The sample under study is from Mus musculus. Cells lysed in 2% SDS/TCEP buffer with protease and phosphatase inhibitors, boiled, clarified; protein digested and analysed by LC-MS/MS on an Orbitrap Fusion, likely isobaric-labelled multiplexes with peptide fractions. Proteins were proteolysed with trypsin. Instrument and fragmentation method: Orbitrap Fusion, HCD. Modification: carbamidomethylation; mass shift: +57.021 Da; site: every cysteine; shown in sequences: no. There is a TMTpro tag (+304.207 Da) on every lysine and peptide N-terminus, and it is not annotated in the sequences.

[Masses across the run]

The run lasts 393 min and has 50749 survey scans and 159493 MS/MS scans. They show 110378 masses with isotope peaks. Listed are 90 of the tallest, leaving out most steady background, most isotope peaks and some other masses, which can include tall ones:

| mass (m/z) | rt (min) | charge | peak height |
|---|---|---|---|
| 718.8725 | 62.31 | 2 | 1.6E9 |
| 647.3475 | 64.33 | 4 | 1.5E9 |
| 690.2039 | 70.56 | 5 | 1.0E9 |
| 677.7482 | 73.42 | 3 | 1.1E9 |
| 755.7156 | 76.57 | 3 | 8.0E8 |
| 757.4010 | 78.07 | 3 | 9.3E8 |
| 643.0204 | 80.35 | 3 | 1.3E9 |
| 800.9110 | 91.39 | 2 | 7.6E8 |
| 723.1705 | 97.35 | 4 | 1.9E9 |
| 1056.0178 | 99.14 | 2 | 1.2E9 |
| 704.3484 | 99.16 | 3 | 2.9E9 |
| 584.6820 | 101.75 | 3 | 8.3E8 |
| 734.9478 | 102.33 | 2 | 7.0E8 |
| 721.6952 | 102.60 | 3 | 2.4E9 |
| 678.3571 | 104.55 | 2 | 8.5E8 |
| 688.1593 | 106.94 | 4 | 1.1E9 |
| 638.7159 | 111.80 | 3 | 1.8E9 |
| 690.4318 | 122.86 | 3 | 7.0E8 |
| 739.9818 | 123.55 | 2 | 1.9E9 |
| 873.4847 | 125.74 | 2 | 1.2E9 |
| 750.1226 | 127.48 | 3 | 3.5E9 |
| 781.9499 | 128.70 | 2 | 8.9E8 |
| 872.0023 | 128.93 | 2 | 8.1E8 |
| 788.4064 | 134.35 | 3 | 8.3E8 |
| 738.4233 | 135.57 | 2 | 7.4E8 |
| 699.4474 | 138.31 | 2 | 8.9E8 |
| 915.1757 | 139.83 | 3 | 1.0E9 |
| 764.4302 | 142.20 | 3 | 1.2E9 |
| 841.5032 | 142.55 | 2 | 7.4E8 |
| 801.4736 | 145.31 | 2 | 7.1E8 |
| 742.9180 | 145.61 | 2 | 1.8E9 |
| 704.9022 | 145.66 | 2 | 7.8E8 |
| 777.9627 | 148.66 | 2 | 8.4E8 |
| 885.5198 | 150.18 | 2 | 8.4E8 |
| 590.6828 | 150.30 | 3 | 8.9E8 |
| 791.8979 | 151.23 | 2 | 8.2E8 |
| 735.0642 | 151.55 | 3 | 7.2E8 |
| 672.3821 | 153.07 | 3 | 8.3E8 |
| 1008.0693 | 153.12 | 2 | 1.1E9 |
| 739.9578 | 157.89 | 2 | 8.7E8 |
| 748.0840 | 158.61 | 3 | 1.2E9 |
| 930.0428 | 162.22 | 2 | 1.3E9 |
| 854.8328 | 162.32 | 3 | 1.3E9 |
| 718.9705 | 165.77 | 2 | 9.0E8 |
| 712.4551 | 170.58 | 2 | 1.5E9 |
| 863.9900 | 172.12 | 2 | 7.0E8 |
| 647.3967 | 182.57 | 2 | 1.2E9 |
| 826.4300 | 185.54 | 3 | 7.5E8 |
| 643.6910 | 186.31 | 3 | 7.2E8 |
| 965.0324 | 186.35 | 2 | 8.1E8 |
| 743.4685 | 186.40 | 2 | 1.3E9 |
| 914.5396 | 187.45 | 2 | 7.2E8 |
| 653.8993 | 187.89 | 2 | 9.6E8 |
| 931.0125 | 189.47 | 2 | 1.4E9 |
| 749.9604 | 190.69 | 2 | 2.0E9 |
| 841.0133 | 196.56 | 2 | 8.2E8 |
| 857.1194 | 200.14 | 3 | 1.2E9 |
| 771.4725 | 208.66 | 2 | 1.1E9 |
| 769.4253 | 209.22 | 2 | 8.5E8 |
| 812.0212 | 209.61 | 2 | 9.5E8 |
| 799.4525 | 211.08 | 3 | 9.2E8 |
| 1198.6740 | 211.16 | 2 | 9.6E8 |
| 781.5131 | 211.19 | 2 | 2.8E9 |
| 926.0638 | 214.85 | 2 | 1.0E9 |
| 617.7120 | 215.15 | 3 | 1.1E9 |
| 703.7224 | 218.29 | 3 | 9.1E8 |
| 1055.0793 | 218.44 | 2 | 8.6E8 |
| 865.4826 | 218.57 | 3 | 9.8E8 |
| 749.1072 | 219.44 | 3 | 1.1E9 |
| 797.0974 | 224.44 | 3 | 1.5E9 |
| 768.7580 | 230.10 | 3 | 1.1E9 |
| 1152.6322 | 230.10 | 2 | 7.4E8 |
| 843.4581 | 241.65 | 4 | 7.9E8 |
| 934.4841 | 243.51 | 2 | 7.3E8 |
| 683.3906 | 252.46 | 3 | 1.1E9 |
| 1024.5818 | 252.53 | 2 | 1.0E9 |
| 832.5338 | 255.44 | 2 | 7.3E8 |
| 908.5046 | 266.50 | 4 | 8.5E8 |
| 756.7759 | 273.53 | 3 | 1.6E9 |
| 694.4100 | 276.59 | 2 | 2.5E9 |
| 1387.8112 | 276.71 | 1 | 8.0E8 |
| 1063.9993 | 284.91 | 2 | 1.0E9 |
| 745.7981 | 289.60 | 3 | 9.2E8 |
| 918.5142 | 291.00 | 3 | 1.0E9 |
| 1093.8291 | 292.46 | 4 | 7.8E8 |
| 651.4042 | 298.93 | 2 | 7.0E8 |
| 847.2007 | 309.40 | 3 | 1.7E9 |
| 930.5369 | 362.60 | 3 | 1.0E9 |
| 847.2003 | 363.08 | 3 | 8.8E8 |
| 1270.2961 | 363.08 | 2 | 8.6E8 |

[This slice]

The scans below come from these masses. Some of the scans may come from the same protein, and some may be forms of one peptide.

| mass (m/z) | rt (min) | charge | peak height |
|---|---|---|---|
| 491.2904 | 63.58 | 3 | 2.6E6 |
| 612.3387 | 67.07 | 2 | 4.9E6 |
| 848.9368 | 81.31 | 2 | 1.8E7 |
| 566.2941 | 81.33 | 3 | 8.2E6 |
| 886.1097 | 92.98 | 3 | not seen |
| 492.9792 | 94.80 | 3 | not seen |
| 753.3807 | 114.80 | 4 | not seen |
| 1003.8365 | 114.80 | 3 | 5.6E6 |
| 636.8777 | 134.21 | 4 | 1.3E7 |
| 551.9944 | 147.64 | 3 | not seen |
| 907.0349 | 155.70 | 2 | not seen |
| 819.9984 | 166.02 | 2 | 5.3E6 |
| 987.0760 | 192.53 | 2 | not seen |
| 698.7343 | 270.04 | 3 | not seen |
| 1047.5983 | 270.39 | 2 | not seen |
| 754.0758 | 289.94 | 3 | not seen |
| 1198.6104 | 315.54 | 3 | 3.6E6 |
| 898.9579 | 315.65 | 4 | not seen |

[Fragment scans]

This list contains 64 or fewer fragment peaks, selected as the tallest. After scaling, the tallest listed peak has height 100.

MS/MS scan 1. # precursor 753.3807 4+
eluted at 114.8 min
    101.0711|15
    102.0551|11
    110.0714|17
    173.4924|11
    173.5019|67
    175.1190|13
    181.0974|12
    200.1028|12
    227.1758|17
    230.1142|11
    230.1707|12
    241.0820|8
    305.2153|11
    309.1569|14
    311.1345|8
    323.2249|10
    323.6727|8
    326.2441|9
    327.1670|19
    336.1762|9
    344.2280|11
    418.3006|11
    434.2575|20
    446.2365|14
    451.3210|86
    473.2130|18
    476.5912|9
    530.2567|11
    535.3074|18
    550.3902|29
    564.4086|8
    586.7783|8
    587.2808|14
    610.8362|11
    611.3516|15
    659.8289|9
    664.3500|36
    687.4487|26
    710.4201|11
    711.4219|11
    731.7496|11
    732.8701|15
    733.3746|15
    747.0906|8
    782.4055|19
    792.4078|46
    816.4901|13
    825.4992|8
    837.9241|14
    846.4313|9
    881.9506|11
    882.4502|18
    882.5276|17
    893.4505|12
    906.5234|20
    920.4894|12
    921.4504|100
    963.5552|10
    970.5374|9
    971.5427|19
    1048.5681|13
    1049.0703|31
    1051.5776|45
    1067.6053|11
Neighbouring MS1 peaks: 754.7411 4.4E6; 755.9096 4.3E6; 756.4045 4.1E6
Matched peaks: {"101.0711": "Imm-Q", "102.0551": "Imm-E", "110.0714": "Imm-H", "200.1028": "internal-QA", "230.1142": "internal-TQ", "305.2153": "whole tag", "309.1569": "internal-PTQ-H2O", "327.1670": "internal-PTQ", "344.2280": "y3++", "434.2575": "b1", "451.3210": "y1", "535.3074": "b2", "550.3902": "y2", "610.8362": "y8++", "659.8289": "y9-NH3++", "664.3500": "b3", "687.4487": "y3", "732.8701": "y10++", "733.3746": "y10++ iso1", "782.4055": "y11++", "792.4078": "b4", "816.4901": "y4", "837.9241": "y12-NH3++", "846.4313": "y12++", "881.9506": "y13++", "882.4502": "y13++ iso1", "893.4505": "a5", "921.4504": "b5", "963.5552": "y5"}
Peptide: ETEQEPTQAQVEDADAFEHVK with an M+1 precursor
Chance of being right: 99%
Protein: Midasin (Mdn1, A2ANY6)

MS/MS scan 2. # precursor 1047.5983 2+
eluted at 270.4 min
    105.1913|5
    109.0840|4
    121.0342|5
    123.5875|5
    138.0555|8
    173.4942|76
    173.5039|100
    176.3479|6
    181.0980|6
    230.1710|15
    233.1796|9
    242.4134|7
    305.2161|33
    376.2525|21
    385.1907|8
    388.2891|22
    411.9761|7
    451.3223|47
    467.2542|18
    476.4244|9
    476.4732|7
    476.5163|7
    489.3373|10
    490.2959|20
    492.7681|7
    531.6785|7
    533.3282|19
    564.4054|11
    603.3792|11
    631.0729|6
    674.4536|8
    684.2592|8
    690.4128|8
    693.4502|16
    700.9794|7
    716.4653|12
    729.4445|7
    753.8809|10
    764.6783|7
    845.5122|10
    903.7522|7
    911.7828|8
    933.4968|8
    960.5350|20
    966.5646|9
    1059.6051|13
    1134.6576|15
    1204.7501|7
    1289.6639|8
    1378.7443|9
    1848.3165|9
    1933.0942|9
Matched peaks: {"305.2161": "whole tag", "376.2525": "b1", "451.3223": "y1", "490.2959": "b2", "564.4054": "y2", "603.3792": "b3", "693.4502": "y3", "716.4653": "b4", "845.5122": "b5", "960.5350": "b6", "1059.6051": "b7", "1378.7443": "y9"}
Peptide: ANILEDVNLDELK
Chance of being right: 99%
Protein: Midasin (Mdn1, A2ANY6)

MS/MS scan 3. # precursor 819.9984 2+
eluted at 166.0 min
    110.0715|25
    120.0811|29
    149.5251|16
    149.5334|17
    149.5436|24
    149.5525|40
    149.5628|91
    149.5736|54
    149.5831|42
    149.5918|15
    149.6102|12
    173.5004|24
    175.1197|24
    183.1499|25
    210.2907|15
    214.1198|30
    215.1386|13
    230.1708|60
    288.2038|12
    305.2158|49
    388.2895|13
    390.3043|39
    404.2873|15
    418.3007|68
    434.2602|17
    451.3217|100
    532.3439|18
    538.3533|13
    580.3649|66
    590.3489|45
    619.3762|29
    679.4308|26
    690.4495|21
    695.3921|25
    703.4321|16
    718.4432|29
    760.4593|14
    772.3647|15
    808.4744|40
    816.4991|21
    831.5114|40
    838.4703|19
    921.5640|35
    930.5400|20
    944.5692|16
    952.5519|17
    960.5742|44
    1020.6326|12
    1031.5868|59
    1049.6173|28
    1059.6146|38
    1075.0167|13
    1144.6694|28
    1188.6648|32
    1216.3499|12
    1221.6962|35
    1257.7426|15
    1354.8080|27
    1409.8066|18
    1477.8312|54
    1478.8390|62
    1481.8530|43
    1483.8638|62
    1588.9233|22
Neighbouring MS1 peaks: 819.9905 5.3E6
Matched peaks: {"305.2158": "whole tag", "390.3043": "a1", "418.3007": "b1", "451.3217": "y1", "532.3439": "b2", "580.3649": "y2", "619.3762": "b3", "679.4308": "y3", "690.4495": "a4", "718.4432": "b4", "808.4744": "y4", "921.5640": "y5", "960.5742": "b6", "1020.6326": "y6", "1221.6962": "y8"}
Peptide: LNSVLEVEK
Chance of being right: 99%
Protein: Midasin (Mdn1, A2ANY6)
Looks chimeric with: LGDLGAIDEK/2 at m/z 819.98, with b3 590.3489, y3 695.3921, b4 703.4321, b5 760.4593, y7 1049.6173

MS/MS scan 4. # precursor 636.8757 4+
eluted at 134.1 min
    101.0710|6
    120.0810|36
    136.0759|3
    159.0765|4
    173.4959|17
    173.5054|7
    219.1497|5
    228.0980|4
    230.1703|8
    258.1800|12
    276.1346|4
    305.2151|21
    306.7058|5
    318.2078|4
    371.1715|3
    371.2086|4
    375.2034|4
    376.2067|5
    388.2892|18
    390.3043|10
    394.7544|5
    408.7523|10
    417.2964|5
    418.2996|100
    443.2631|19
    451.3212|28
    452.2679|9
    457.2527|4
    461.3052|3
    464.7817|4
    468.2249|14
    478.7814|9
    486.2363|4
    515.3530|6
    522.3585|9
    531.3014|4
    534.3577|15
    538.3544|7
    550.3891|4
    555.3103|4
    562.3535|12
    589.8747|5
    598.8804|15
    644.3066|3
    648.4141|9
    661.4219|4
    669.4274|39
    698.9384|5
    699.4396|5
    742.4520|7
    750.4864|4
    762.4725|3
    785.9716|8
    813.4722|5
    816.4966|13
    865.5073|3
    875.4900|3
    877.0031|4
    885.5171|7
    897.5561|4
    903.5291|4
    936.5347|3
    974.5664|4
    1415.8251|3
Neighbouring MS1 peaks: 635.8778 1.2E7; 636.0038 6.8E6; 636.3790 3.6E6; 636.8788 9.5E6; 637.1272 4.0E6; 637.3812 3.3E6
Matched peaks: {"120.0810": "Imm-F", "159.0765": "internal-SA", "305.2151": "whole tag", "318.2078": "y3++", "390.3043": "a1", "418.2996": "b1", "451.3212": "y1", "486.2363": "internal-PPGFS", "515.3530": "b2", "534.3577": "y4++", "538.3544": "y2", "562.3535": "internal-EK", "589.8747": "y5-H2O++", "598.8804": "y5++", "648.4141": "y6++", "661.4219": "internal-VEK", "669.4274": "b4", "698.9384": "y7++", "699.4396": "y7++ iso1", "742.4520": "y8++", "762.4725": "internal-TVEK", "785.9716": "y9++", "816.4966": "b5", "885.5171": "b6-H2O", "903.5291": "b6", "974.5664": "b7"}
Peptide: LPPGFSASSTVEKPSK
Chance of being right: 99%
Protein: Nuclear pore complex protein Nup155 (Nup155, Q99P88)

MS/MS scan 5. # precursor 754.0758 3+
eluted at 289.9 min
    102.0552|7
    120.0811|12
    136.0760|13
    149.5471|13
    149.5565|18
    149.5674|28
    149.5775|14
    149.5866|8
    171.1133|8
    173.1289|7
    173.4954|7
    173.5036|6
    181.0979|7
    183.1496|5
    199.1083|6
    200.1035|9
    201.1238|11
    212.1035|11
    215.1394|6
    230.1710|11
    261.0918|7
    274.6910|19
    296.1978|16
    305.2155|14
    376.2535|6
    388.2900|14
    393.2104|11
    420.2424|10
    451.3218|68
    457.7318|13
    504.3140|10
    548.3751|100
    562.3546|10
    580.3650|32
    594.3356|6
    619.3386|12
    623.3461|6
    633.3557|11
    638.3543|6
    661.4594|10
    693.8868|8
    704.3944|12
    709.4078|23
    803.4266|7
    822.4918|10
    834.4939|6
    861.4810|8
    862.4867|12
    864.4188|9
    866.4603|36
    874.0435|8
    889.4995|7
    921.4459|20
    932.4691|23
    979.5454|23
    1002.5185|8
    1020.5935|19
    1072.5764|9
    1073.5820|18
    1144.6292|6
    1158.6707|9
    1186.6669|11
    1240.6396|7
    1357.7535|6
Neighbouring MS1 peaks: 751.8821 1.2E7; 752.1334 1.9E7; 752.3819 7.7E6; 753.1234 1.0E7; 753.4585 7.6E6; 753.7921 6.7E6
Matched peaks: {"102.0552": "Imm-E", "120.0811": "Imm-F", "305.2155": "whole tag", "420.2424": "b1", "451.3218": "y1", "562.3546": "y2-H2O", "580.3650": "y2", "638.3543": "b3", "709.4078": "y3", "822.4918": "y4", "866.4603": "b5", "979.5454": "b6", "1020.5935": "y6"}
Peptide: DFADILMEPTLEEK with an M+1 precursor
Chance of being right: 99%
Protein: Midasin (Mdn1, A2ANY6)

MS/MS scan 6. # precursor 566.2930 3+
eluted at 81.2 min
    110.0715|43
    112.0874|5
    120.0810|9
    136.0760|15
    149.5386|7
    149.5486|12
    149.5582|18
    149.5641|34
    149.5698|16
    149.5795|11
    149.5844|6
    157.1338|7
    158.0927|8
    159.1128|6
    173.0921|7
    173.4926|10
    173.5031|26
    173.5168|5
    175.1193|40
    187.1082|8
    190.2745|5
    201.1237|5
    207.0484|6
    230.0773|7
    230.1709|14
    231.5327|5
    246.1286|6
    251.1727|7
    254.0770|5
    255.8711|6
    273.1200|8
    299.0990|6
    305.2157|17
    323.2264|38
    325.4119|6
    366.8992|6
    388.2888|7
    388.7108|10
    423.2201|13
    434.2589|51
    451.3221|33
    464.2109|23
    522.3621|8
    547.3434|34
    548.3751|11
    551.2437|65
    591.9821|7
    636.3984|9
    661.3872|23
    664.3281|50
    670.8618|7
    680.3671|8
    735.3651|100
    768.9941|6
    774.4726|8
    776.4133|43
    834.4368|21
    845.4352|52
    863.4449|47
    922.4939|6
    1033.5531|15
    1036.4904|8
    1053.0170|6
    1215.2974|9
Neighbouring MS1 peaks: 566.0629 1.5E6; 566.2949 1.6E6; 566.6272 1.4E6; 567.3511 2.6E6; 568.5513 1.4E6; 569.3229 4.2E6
Matched peaks: {"112.0874": "Imm-R-NH3", "158.0927": "y1-NH3", "159.1128": "internal-SV-CO", "175.1193": "y1", "187.1082": "internal-SV", "201.1237": "internal-LS", "230.0773": "internal-ND", "273.1200": "y2-NH3", "305.2157": "whole tag", "434.2589": "b1", "464.2109": "y4", "547.3434": "b2", "551.2437": "y5", "661.3872": "b3", "664.3281": "y6", "735.3651": "y7", "776.4133": "b4", "834.4368": "y8", "845.4352": "b5-H2O", "863.4449": "b5", "1033.5531": "b7", "1036.4904": "y10"}
Peptide: ELNDSVALSSSDR
Chance of being right: 99%
Protein: Nuclear pore complex protein Nup155 (Nup155, Q99P88)

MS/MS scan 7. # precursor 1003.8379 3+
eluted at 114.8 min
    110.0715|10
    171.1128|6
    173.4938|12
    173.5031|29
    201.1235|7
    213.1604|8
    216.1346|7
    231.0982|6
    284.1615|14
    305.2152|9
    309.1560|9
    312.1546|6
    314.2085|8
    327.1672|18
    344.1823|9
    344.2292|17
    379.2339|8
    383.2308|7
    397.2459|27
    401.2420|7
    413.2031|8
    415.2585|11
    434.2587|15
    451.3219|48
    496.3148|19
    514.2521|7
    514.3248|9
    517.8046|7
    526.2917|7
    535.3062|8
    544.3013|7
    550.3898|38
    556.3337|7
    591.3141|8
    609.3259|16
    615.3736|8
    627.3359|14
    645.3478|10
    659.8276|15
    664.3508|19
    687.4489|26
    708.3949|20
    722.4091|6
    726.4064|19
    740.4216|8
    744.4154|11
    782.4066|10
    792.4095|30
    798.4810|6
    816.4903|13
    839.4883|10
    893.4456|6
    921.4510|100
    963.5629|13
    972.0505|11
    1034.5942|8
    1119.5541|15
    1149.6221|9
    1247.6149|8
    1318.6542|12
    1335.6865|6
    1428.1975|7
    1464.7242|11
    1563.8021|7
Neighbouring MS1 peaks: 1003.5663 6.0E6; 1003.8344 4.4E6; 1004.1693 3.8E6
Matched peaks: {"110.0715": "Imm-H", "231.0982": "internal-TE", "305.2152": "whole tag", "309.1560": "internal-PTQ-H2O", "327.1672": "internal-PTQ", "344.2292": "y3++", "434.2587": "b1", "451.3219": "y1", "517.8046": "y6++", "535.3062": "b2", "550.3898": "y2", "664.3508": "b3", "687.4489": "y3", "782.4066": "y11++", "792.4095": "b4", "798.4810": "y4-H2O", "816.4903": "y4", "921.4510": "b5", "963.5629": "y5", "1034.5942": "y6", "1119.5541": "b7", "1149.6221": "y7", "1247.6149": "b8", "1318.6542": "b9", "1335.6865": "y9", "1464.7242": "y10", "1563.8021": "y11"}
Peptide: ETEQEPTQAQVEDADAFEHVK
Chance of being right: 99%
Protein: Midasin (Mdn1, A2ANY6)

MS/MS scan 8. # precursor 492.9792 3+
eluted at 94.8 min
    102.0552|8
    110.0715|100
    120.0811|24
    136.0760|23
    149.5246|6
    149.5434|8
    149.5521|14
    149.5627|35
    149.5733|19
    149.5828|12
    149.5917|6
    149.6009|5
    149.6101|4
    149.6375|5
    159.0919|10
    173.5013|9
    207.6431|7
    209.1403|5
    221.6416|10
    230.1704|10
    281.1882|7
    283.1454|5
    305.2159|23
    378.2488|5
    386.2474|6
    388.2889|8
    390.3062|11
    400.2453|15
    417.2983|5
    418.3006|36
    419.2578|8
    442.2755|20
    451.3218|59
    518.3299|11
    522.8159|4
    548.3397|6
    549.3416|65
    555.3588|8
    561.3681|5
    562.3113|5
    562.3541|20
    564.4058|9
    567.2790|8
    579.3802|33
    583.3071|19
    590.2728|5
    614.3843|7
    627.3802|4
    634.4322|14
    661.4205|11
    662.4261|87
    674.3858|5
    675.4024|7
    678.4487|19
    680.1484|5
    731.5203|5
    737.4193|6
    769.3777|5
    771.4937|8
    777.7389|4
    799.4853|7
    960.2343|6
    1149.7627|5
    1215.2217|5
Matched peaks: {"110.0715": "Imm-H", "305.2159": "whole tag", "390.3062": "a1", "400.2453": "b4++", "418.3006": "b1", "451.3218": "y1", "549.3416": "b2", "561.3681": "y2-H2O", "562.3541": "y2-NH3", "579.3802": "y2", "634.4322": "a3", "661.4205": "y3-NH3", "662.4261": "b3", "678.4487": "y3", "771.4937": "a4", "799.4853": "b4"}
Peptide: LMLHVQK
Chance of being right: 98%
Protein: Midasin (Mdn1, A2ANY6)

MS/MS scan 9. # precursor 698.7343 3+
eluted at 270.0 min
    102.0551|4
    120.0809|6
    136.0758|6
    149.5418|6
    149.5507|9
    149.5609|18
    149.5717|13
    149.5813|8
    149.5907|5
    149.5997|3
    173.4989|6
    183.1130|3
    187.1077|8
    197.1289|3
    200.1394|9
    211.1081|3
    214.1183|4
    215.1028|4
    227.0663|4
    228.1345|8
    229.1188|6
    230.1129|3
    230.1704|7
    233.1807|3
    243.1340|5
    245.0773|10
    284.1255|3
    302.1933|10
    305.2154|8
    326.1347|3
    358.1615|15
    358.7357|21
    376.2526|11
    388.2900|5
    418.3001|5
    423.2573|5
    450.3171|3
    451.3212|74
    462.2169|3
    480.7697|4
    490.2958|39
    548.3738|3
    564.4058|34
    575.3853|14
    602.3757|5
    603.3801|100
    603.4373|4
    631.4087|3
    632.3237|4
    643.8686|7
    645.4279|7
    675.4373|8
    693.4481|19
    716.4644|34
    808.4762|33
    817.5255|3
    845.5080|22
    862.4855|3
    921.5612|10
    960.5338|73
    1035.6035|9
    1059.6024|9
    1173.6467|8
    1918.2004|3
The same neutral mass as scan 2, at another charge and at about the same time. Recurring here: that scan's b3, b4, b5, b6, b7, y1, y2 and y3.
Matched peaks: {"102.0551": "Imm-E", "187.1077": "internal-DV-CO", "200.1394": "internal-NI-CO", "214.1183": "internal-VN", "215.1028": "internal-DV", "227.0663": "internal-ED-H2O", "228.1345": "internal-NI", "229.1188": "internal-LD", "243.1340": "internal-LE", "245.0773": "internal-ED", "305.2154": "whole tag", "358.1615": "internal-LED", "376.2526": "b1", "451.3212": "y1", "490.2958": "b2", "564.4058": "y2", "575.3853": "a3", "603.3801": "b3", "675.4373": "y3-H2O", "693.4481": "y3", "716.4644": "b4", "808.4762": "y4", "845.5080": "b5", "921.5612": "y5", "960.5338": "b6", "1035.6035": "y6", "1059.6024": "b7", "1173.6467": "b8"}
Peptide: ANILEDVNLDELK
Chance of being right: 99%
Protein: Midasin (Mdn1, A2ANY6)

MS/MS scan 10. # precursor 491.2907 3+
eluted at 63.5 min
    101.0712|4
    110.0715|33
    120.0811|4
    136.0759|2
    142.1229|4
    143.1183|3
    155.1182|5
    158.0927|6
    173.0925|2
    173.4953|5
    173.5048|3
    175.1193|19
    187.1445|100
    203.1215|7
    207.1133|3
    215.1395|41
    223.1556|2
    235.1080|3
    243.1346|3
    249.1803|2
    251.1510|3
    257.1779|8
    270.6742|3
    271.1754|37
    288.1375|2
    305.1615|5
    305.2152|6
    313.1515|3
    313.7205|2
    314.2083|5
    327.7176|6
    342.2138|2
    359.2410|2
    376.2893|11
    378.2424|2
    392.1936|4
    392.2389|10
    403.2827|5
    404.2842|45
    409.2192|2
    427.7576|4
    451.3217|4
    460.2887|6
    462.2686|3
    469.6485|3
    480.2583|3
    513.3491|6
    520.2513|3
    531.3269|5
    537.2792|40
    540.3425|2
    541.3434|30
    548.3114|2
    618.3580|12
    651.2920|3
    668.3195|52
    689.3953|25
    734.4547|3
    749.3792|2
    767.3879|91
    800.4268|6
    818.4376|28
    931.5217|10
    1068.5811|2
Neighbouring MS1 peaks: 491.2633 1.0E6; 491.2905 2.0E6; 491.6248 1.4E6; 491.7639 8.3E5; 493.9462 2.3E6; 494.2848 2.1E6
Matched peaks: {"110.0715": "Imm-H", "158.0927": "y1-NH3", "173.0925": "internal-AT", "175.1193": "y1", "215.1395": "internal-LE-CO", "223.1556": "internal-HL-CO", "243.1346": "internal-LE", "251.1510": "internal-HL", "271.1754": "b2++", "305.2152": "whole tag", "327.7176": "b3++", "342.2138": "y3-NH3", "359.2410": "y3", "376.2893": "a1", "392.2389": "b4++", "404.2842": "b1", "427.7576": "b5++", "460.2887": "y4", "462.2686": "b6-H2O++", "513.3491": "a2", "531.3269": "y5", "541.3434": "b2", "548.3114": "b8-H2O++", "618.3580": "y6", "689.3953": "y7", "800.4268": "y8-H2O", "818.4376": "y8", "931.5217": "y9", "1068.5811": "y10"}
Peptide: VHLEASATALR
Chance of being right: 99%
Protein: Midasin (Mdn1, A2ANY6)

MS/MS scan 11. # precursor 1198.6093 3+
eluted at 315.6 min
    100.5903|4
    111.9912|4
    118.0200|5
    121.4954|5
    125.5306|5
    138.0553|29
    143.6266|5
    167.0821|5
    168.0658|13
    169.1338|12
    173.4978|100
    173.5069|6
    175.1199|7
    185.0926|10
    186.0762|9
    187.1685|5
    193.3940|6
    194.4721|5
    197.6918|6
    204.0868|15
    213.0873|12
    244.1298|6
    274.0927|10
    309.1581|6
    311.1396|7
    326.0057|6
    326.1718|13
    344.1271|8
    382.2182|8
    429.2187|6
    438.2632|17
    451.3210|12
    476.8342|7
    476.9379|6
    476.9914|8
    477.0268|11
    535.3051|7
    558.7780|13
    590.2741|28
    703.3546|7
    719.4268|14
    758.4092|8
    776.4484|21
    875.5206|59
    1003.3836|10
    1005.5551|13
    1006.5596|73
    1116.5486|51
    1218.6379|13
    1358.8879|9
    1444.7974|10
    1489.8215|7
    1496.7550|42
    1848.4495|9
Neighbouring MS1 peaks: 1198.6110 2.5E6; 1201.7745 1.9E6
Matched peaks: {"167.0821": "internal-PS-H2O", "175.1199": "y1", "185.0926": "internal-PS", "213.0873": "internal-PD", "326.1718": "internal-PDL", "344.1271": "internal-MPD", "535.3051": "b2", "558.7780": "y10++", "590.2741": "y5", "703.3546": "y6", "719.4268": "b4", "776.4484": "b5", "875.5206": "b6", "1006.5596": "b7", "1116.5486": "y10", "1218.6379": "b9", "1444.7974": "b11", "1496.7550": "y14"}
Peptide: ETIAGVMPDLLSSDLSYPSPVPTSQLPSACR with an M+1 precursor
Chance of being right: 90%
Protein: Midasin (Mdn1, A2ANY6)

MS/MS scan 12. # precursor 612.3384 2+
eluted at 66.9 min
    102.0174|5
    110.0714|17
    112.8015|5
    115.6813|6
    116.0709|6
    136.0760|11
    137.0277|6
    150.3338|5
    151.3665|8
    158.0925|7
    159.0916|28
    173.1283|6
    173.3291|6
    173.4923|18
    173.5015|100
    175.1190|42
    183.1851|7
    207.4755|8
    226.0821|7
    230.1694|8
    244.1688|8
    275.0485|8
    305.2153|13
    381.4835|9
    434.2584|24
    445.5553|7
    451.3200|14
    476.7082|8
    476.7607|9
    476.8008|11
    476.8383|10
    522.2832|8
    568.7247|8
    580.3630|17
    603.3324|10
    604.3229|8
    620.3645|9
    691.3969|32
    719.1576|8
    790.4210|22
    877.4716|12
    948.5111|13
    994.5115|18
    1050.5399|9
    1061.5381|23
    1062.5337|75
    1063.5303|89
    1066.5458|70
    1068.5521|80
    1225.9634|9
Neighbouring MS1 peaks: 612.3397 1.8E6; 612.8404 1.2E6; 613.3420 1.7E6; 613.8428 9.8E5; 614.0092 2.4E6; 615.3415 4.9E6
Matched peaks: {"158.0925": "y1-NH3", "159.0916": "Imm-W", "175.1190": "y1", "305.2153": "whole tag", "434.2584": "b1", "603.3324": "prec-H2O++", "604.3229": "y5", "620.3645": "b3", "691.3969": "b4", "790.4210": "y7", "877.4716": "b5", "948.5111": "b6"}
Peptide: EVSAWATR
Chance of being right: 99%
Protein: Nuclear pore complex protein Nup155 (Nup155, Q99P88)

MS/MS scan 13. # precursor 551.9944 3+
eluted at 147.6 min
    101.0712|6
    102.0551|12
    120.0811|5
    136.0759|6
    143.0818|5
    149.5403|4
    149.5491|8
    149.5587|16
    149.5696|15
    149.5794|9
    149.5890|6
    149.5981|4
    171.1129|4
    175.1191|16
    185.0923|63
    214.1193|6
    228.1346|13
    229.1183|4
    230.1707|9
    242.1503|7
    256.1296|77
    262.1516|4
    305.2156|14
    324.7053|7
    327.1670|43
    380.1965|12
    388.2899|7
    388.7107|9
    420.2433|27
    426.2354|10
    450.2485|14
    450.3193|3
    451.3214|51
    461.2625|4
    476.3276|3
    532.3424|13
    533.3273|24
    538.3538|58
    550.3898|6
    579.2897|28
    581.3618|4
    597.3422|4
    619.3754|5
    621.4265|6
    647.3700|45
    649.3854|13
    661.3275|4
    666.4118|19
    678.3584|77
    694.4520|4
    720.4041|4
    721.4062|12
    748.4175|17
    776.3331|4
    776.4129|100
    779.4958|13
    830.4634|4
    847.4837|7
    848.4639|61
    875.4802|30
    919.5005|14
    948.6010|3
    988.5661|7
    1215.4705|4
Matched peaks: {"101.0712": "Imm-Q", "102.0551": "Imm-E", "305.2156": "whole tag", "324.7053": "y3-H2O++", "420.2433": "b1", "451.3214": "y1", "533.3273": "b2", "538.3538": "y2", "619.3754": "a3", "647.3700": "b3", "649.3854": "y3-NH3", "666.4118": "y3", "748.4175": "a4", "776.4129": "b4", "779.4958": "y4", "847.4837": "a5", "875.4802": "b5", "988.5661": "b6"}
Peptide: DLNEVLQSK
Chance of being right: 99%
Protein: Midasin (Mdn1, A2ANY6)

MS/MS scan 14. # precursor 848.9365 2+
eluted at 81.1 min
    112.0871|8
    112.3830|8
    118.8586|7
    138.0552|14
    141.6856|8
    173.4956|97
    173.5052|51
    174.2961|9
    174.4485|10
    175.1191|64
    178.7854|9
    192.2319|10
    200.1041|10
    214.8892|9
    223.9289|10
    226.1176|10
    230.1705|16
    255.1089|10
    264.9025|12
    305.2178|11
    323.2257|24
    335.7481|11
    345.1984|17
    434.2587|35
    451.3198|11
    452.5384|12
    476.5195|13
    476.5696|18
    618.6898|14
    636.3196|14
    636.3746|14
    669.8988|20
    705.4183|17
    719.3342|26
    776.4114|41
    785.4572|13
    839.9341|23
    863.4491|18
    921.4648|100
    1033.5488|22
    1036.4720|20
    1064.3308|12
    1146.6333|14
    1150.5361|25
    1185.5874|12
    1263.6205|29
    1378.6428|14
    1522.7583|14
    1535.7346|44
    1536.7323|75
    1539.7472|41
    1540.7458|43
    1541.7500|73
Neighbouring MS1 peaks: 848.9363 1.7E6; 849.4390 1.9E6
The same neutral mass as scan 6, in a different charge state and at about the same time. The peaks in common include scan 6's b1, b4, b5, b7 and y1.
Matched peaks: {"112.0871": "Imm-R-NH3", "175.1191": "y1", "434.2587": "b1", "776.4114": "b4", "839.9341": "prec-H2O++", "863.4491": "b5", "921.4648": "y9", "1033.5488": "b7", "1146.6333": "b8", "1150.5361": "y11", "1263.6205": "y12", "1522.7583": "b12"}
Peptide: ELNDSVALSSSDR
Chance of being right: 99%
Protein: Nuclear pore complex protein Nup155 (Nup155, Q99P88)

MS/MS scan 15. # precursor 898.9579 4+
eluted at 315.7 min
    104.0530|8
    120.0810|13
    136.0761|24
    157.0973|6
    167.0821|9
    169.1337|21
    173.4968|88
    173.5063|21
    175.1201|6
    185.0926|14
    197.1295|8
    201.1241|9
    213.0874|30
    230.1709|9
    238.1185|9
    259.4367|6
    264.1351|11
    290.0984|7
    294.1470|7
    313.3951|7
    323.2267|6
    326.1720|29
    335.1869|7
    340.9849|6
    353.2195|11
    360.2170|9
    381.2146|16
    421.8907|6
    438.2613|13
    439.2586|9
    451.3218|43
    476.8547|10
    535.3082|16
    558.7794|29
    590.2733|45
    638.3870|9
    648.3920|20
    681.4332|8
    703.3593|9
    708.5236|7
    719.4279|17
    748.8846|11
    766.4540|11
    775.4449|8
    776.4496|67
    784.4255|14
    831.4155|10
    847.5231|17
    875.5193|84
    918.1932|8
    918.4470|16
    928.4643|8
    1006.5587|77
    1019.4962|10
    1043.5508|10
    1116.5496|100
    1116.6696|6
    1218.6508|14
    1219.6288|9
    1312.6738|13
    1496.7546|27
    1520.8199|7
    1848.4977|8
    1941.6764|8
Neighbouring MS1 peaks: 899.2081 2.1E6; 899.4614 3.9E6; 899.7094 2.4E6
Matched peaks: {"104.0530": "Imm-M", "136.0761": "Imm-Y", "157.0973": "internal-GV", "167.0821": "internal-PS-H2O", "169.1337": "internal-PV-CO", "175.1201": "y1", "185.0926": "internal-PS", "197.1295": "internal-PV", "201.1241": "internal-LS", "213.0874": "internal-PD", "290.0984": "internal-SSD", "326.1720": "internal-PDL", "381.2146": "internal-PSPV", "439.2586": "internal-PDLL", "535.3082": "b2", "558.7794": "y10++", "590.2733": "y5", "648.3920": "b3", "703.3593": "y6", "719.4279": "b4", "748.8846": "y14++", "776.4496": "b5", "831.4155": "y7", "847.5231": "a6", "875.5193": "b6", "918.4470": "y8", "1006.5587": "b7", "1019.4962": "y9", "1116.5496": "y10", "1218.6508": "b9", "1312.6738": "y12", "1496.7546": "y14"}
Peptide: ETIAGVMPDLLSSDLSYPSPVPTSQLPSACR
Chance of being right: 99%
Protein: Midasin (Mdn1, A2ANY6)

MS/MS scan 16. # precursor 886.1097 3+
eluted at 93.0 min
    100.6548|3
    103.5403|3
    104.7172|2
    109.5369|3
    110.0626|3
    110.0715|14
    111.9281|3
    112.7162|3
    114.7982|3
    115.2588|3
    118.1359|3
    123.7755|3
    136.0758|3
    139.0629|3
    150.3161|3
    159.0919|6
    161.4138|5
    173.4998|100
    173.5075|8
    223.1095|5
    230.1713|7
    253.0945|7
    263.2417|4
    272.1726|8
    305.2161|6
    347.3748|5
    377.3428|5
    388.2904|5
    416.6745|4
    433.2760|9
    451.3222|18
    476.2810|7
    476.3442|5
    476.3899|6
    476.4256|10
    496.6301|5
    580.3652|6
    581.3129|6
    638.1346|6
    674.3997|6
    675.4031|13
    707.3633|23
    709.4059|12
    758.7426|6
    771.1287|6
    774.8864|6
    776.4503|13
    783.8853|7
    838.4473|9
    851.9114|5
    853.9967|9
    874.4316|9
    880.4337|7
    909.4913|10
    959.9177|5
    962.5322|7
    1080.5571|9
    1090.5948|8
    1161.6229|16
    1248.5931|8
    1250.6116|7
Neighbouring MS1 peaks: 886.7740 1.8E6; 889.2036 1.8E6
Matched peaks: {"110.0715": "Imm-H", "136.0758": "Imm-Y", "159.0919": "Imm-W", "305.2161": "whole tag", "433.2760": "b1", "451.3222": "y1", "580.3652": "y2", "675.4031": "b3", "707.3633": "b9++", "709.4059": "y3", "776.4503": "b4", "783.8853": "y11++", "838.4473": "y4", "874.4316": "b12++", "880.4337": "prec-NH3+++", "909.4913": "y5", "962.5322": "b5", "1080.5571": "y7", "1090.5948": "b6", "1161.6229": "b7"}
Peptide: QLETWQAHDYGNAEEEK
Chance of being right: 99%
Protein: Midasin (Mdn1, A2ANY6)

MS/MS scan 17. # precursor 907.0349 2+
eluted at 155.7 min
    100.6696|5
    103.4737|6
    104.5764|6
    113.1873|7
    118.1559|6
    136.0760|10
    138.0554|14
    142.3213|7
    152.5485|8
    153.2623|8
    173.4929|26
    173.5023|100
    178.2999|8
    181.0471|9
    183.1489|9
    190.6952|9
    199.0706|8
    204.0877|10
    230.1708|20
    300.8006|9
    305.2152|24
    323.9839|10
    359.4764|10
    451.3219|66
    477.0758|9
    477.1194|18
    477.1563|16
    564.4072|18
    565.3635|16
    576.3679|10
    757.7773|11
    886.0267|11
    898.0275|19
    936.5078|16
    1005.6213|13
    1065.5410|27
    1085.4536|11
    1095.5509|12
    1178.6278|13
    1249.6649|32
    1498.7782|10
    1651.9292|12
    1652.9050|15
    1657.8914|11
Matched peaks: {"305.2152": "whole tag", "451.3219": "y1", "564.4072": "y2", "898.0275": "prec-H2O++", "936.5078": "b6", "1005.6213": "y6", "1065.5410": "b7", "1178.6278": "b8", "1249.6649": "b9"}
Peptide: SSSLEQELALK
Chance of being right: 99%
Protein: Midasin (Mdn1, A2ANY6)

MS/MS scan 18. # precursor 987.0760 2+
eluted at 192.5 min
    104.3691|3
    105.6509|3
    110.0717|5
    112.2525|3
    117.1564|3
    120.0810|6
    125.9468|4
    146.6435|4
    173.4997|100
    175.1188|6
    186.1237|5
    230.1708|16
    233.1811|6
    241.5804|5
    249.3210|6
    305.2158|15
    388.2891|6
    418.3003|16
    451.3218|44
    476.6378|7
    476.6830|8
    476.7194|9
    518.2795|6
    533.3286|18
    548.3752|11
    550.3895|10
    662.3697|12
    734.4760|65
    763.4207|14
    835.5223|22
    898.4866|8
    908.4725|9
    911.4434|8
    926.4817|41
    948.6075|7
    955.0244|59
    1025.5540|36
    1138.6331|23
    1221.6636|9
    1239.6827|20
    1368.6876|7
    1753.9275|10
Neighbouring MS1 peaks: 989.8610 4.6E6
Matched peaks: {"305.2158": "whole tag", "418.3003": "b1", "451.3218": "y1", "533.3286": "b2", "550.3895": "y2", "662.3697": "b3", "734.4760": "y4", "763.4207": "b4", "835.5223": "y5", "898.4866": "a5", "908.4725": "b5-H2O", "926.4817": "b5", "948.6075": "y6", "1025.5540": "b6", "1138.6331": "b7", "1221.6636": "b8-H2O", "1239.6827": "b8"}
Peptide: IDETYVLTPSVK
Chance of being right: 99%
Protein: Midasin (Mdn1, A2ANY6)

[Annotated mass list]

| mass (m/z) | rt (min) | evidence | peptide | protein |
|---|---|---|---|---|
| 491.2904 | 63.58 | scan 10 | VHLEASATALR | Mdn1 |
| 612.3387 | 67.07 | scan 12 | EVSAWATR | Nup155 |
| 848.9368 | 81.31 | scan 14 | ELNDSVALSSSDR | Nup155 |
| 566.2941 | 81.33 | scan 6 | ELNDSVALSSSDR | Nup155 |
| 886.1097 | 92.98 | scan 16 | QLETWQAHDYGNAEEEK | Mdn1 |
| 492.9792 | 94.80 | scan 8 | LMLHVQK | Mdn1 |
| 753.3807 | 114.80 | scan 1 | ETEQEPTQAQVEDADAFEHVK with an M+1 precursor | Mdn1 |
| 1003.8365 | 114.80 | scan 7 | ETEQEPTQAQVEDADAFEHVK | Mdn1 |
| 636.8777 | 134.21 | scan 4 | LPPGFSASSTVEKPSK | Nup155 |
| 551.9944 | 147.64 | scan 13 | DLNEVLQSK | Mdn1 |
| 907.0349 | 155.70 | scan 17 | SSSLEQELALK | Mdn1 |
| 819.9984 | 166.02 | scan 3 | LNSVLEVEK | Mdn1 |
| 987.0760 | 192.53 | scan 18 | IDETYVLTPSVK | Mdn1 |
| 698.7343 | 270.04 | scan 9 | ANILEDVNLDELK | Mdn1 |
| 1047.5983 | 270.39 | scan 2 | ANILEDVNLDELK | Mdn1 |
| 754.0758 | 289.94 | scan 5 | DFADILMEPTLEEK with an M+1 precursor | Mdn1 |
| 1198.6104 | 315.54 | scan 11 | ETIAGVMPDLLSSDLSYPSPVPTSQLPSACR with an M+1 precursor | Mdn1 |
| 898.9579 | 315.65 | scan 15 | ETIAGVMPDLLSSDLSYPSPVPTSQLPSACR | Mdn1 |

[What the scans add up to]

- Scans 1, 2, 3, 5, 7, 8, 9, 10, 11, 13, 15, 16, 17 and 18: 11 peptides of Midasin (Mdn1, A2ANY6). These scans cover residues 290-300, 480-488, 764-770, 1048-1059, 1476-1484, 2550-2560, 2866-2878, 3575-3588, 4332-4362, 5126-5146 and 5284-5300 of its 5589 residues.
- Scans 4, 6, 12 and 14: 3 peptides of Nuclear pore complex protein Nup155 (Nup155, Q99P88). These scans cover residues 392-407, 564-571 and 1228-1240 of its 1391 residues.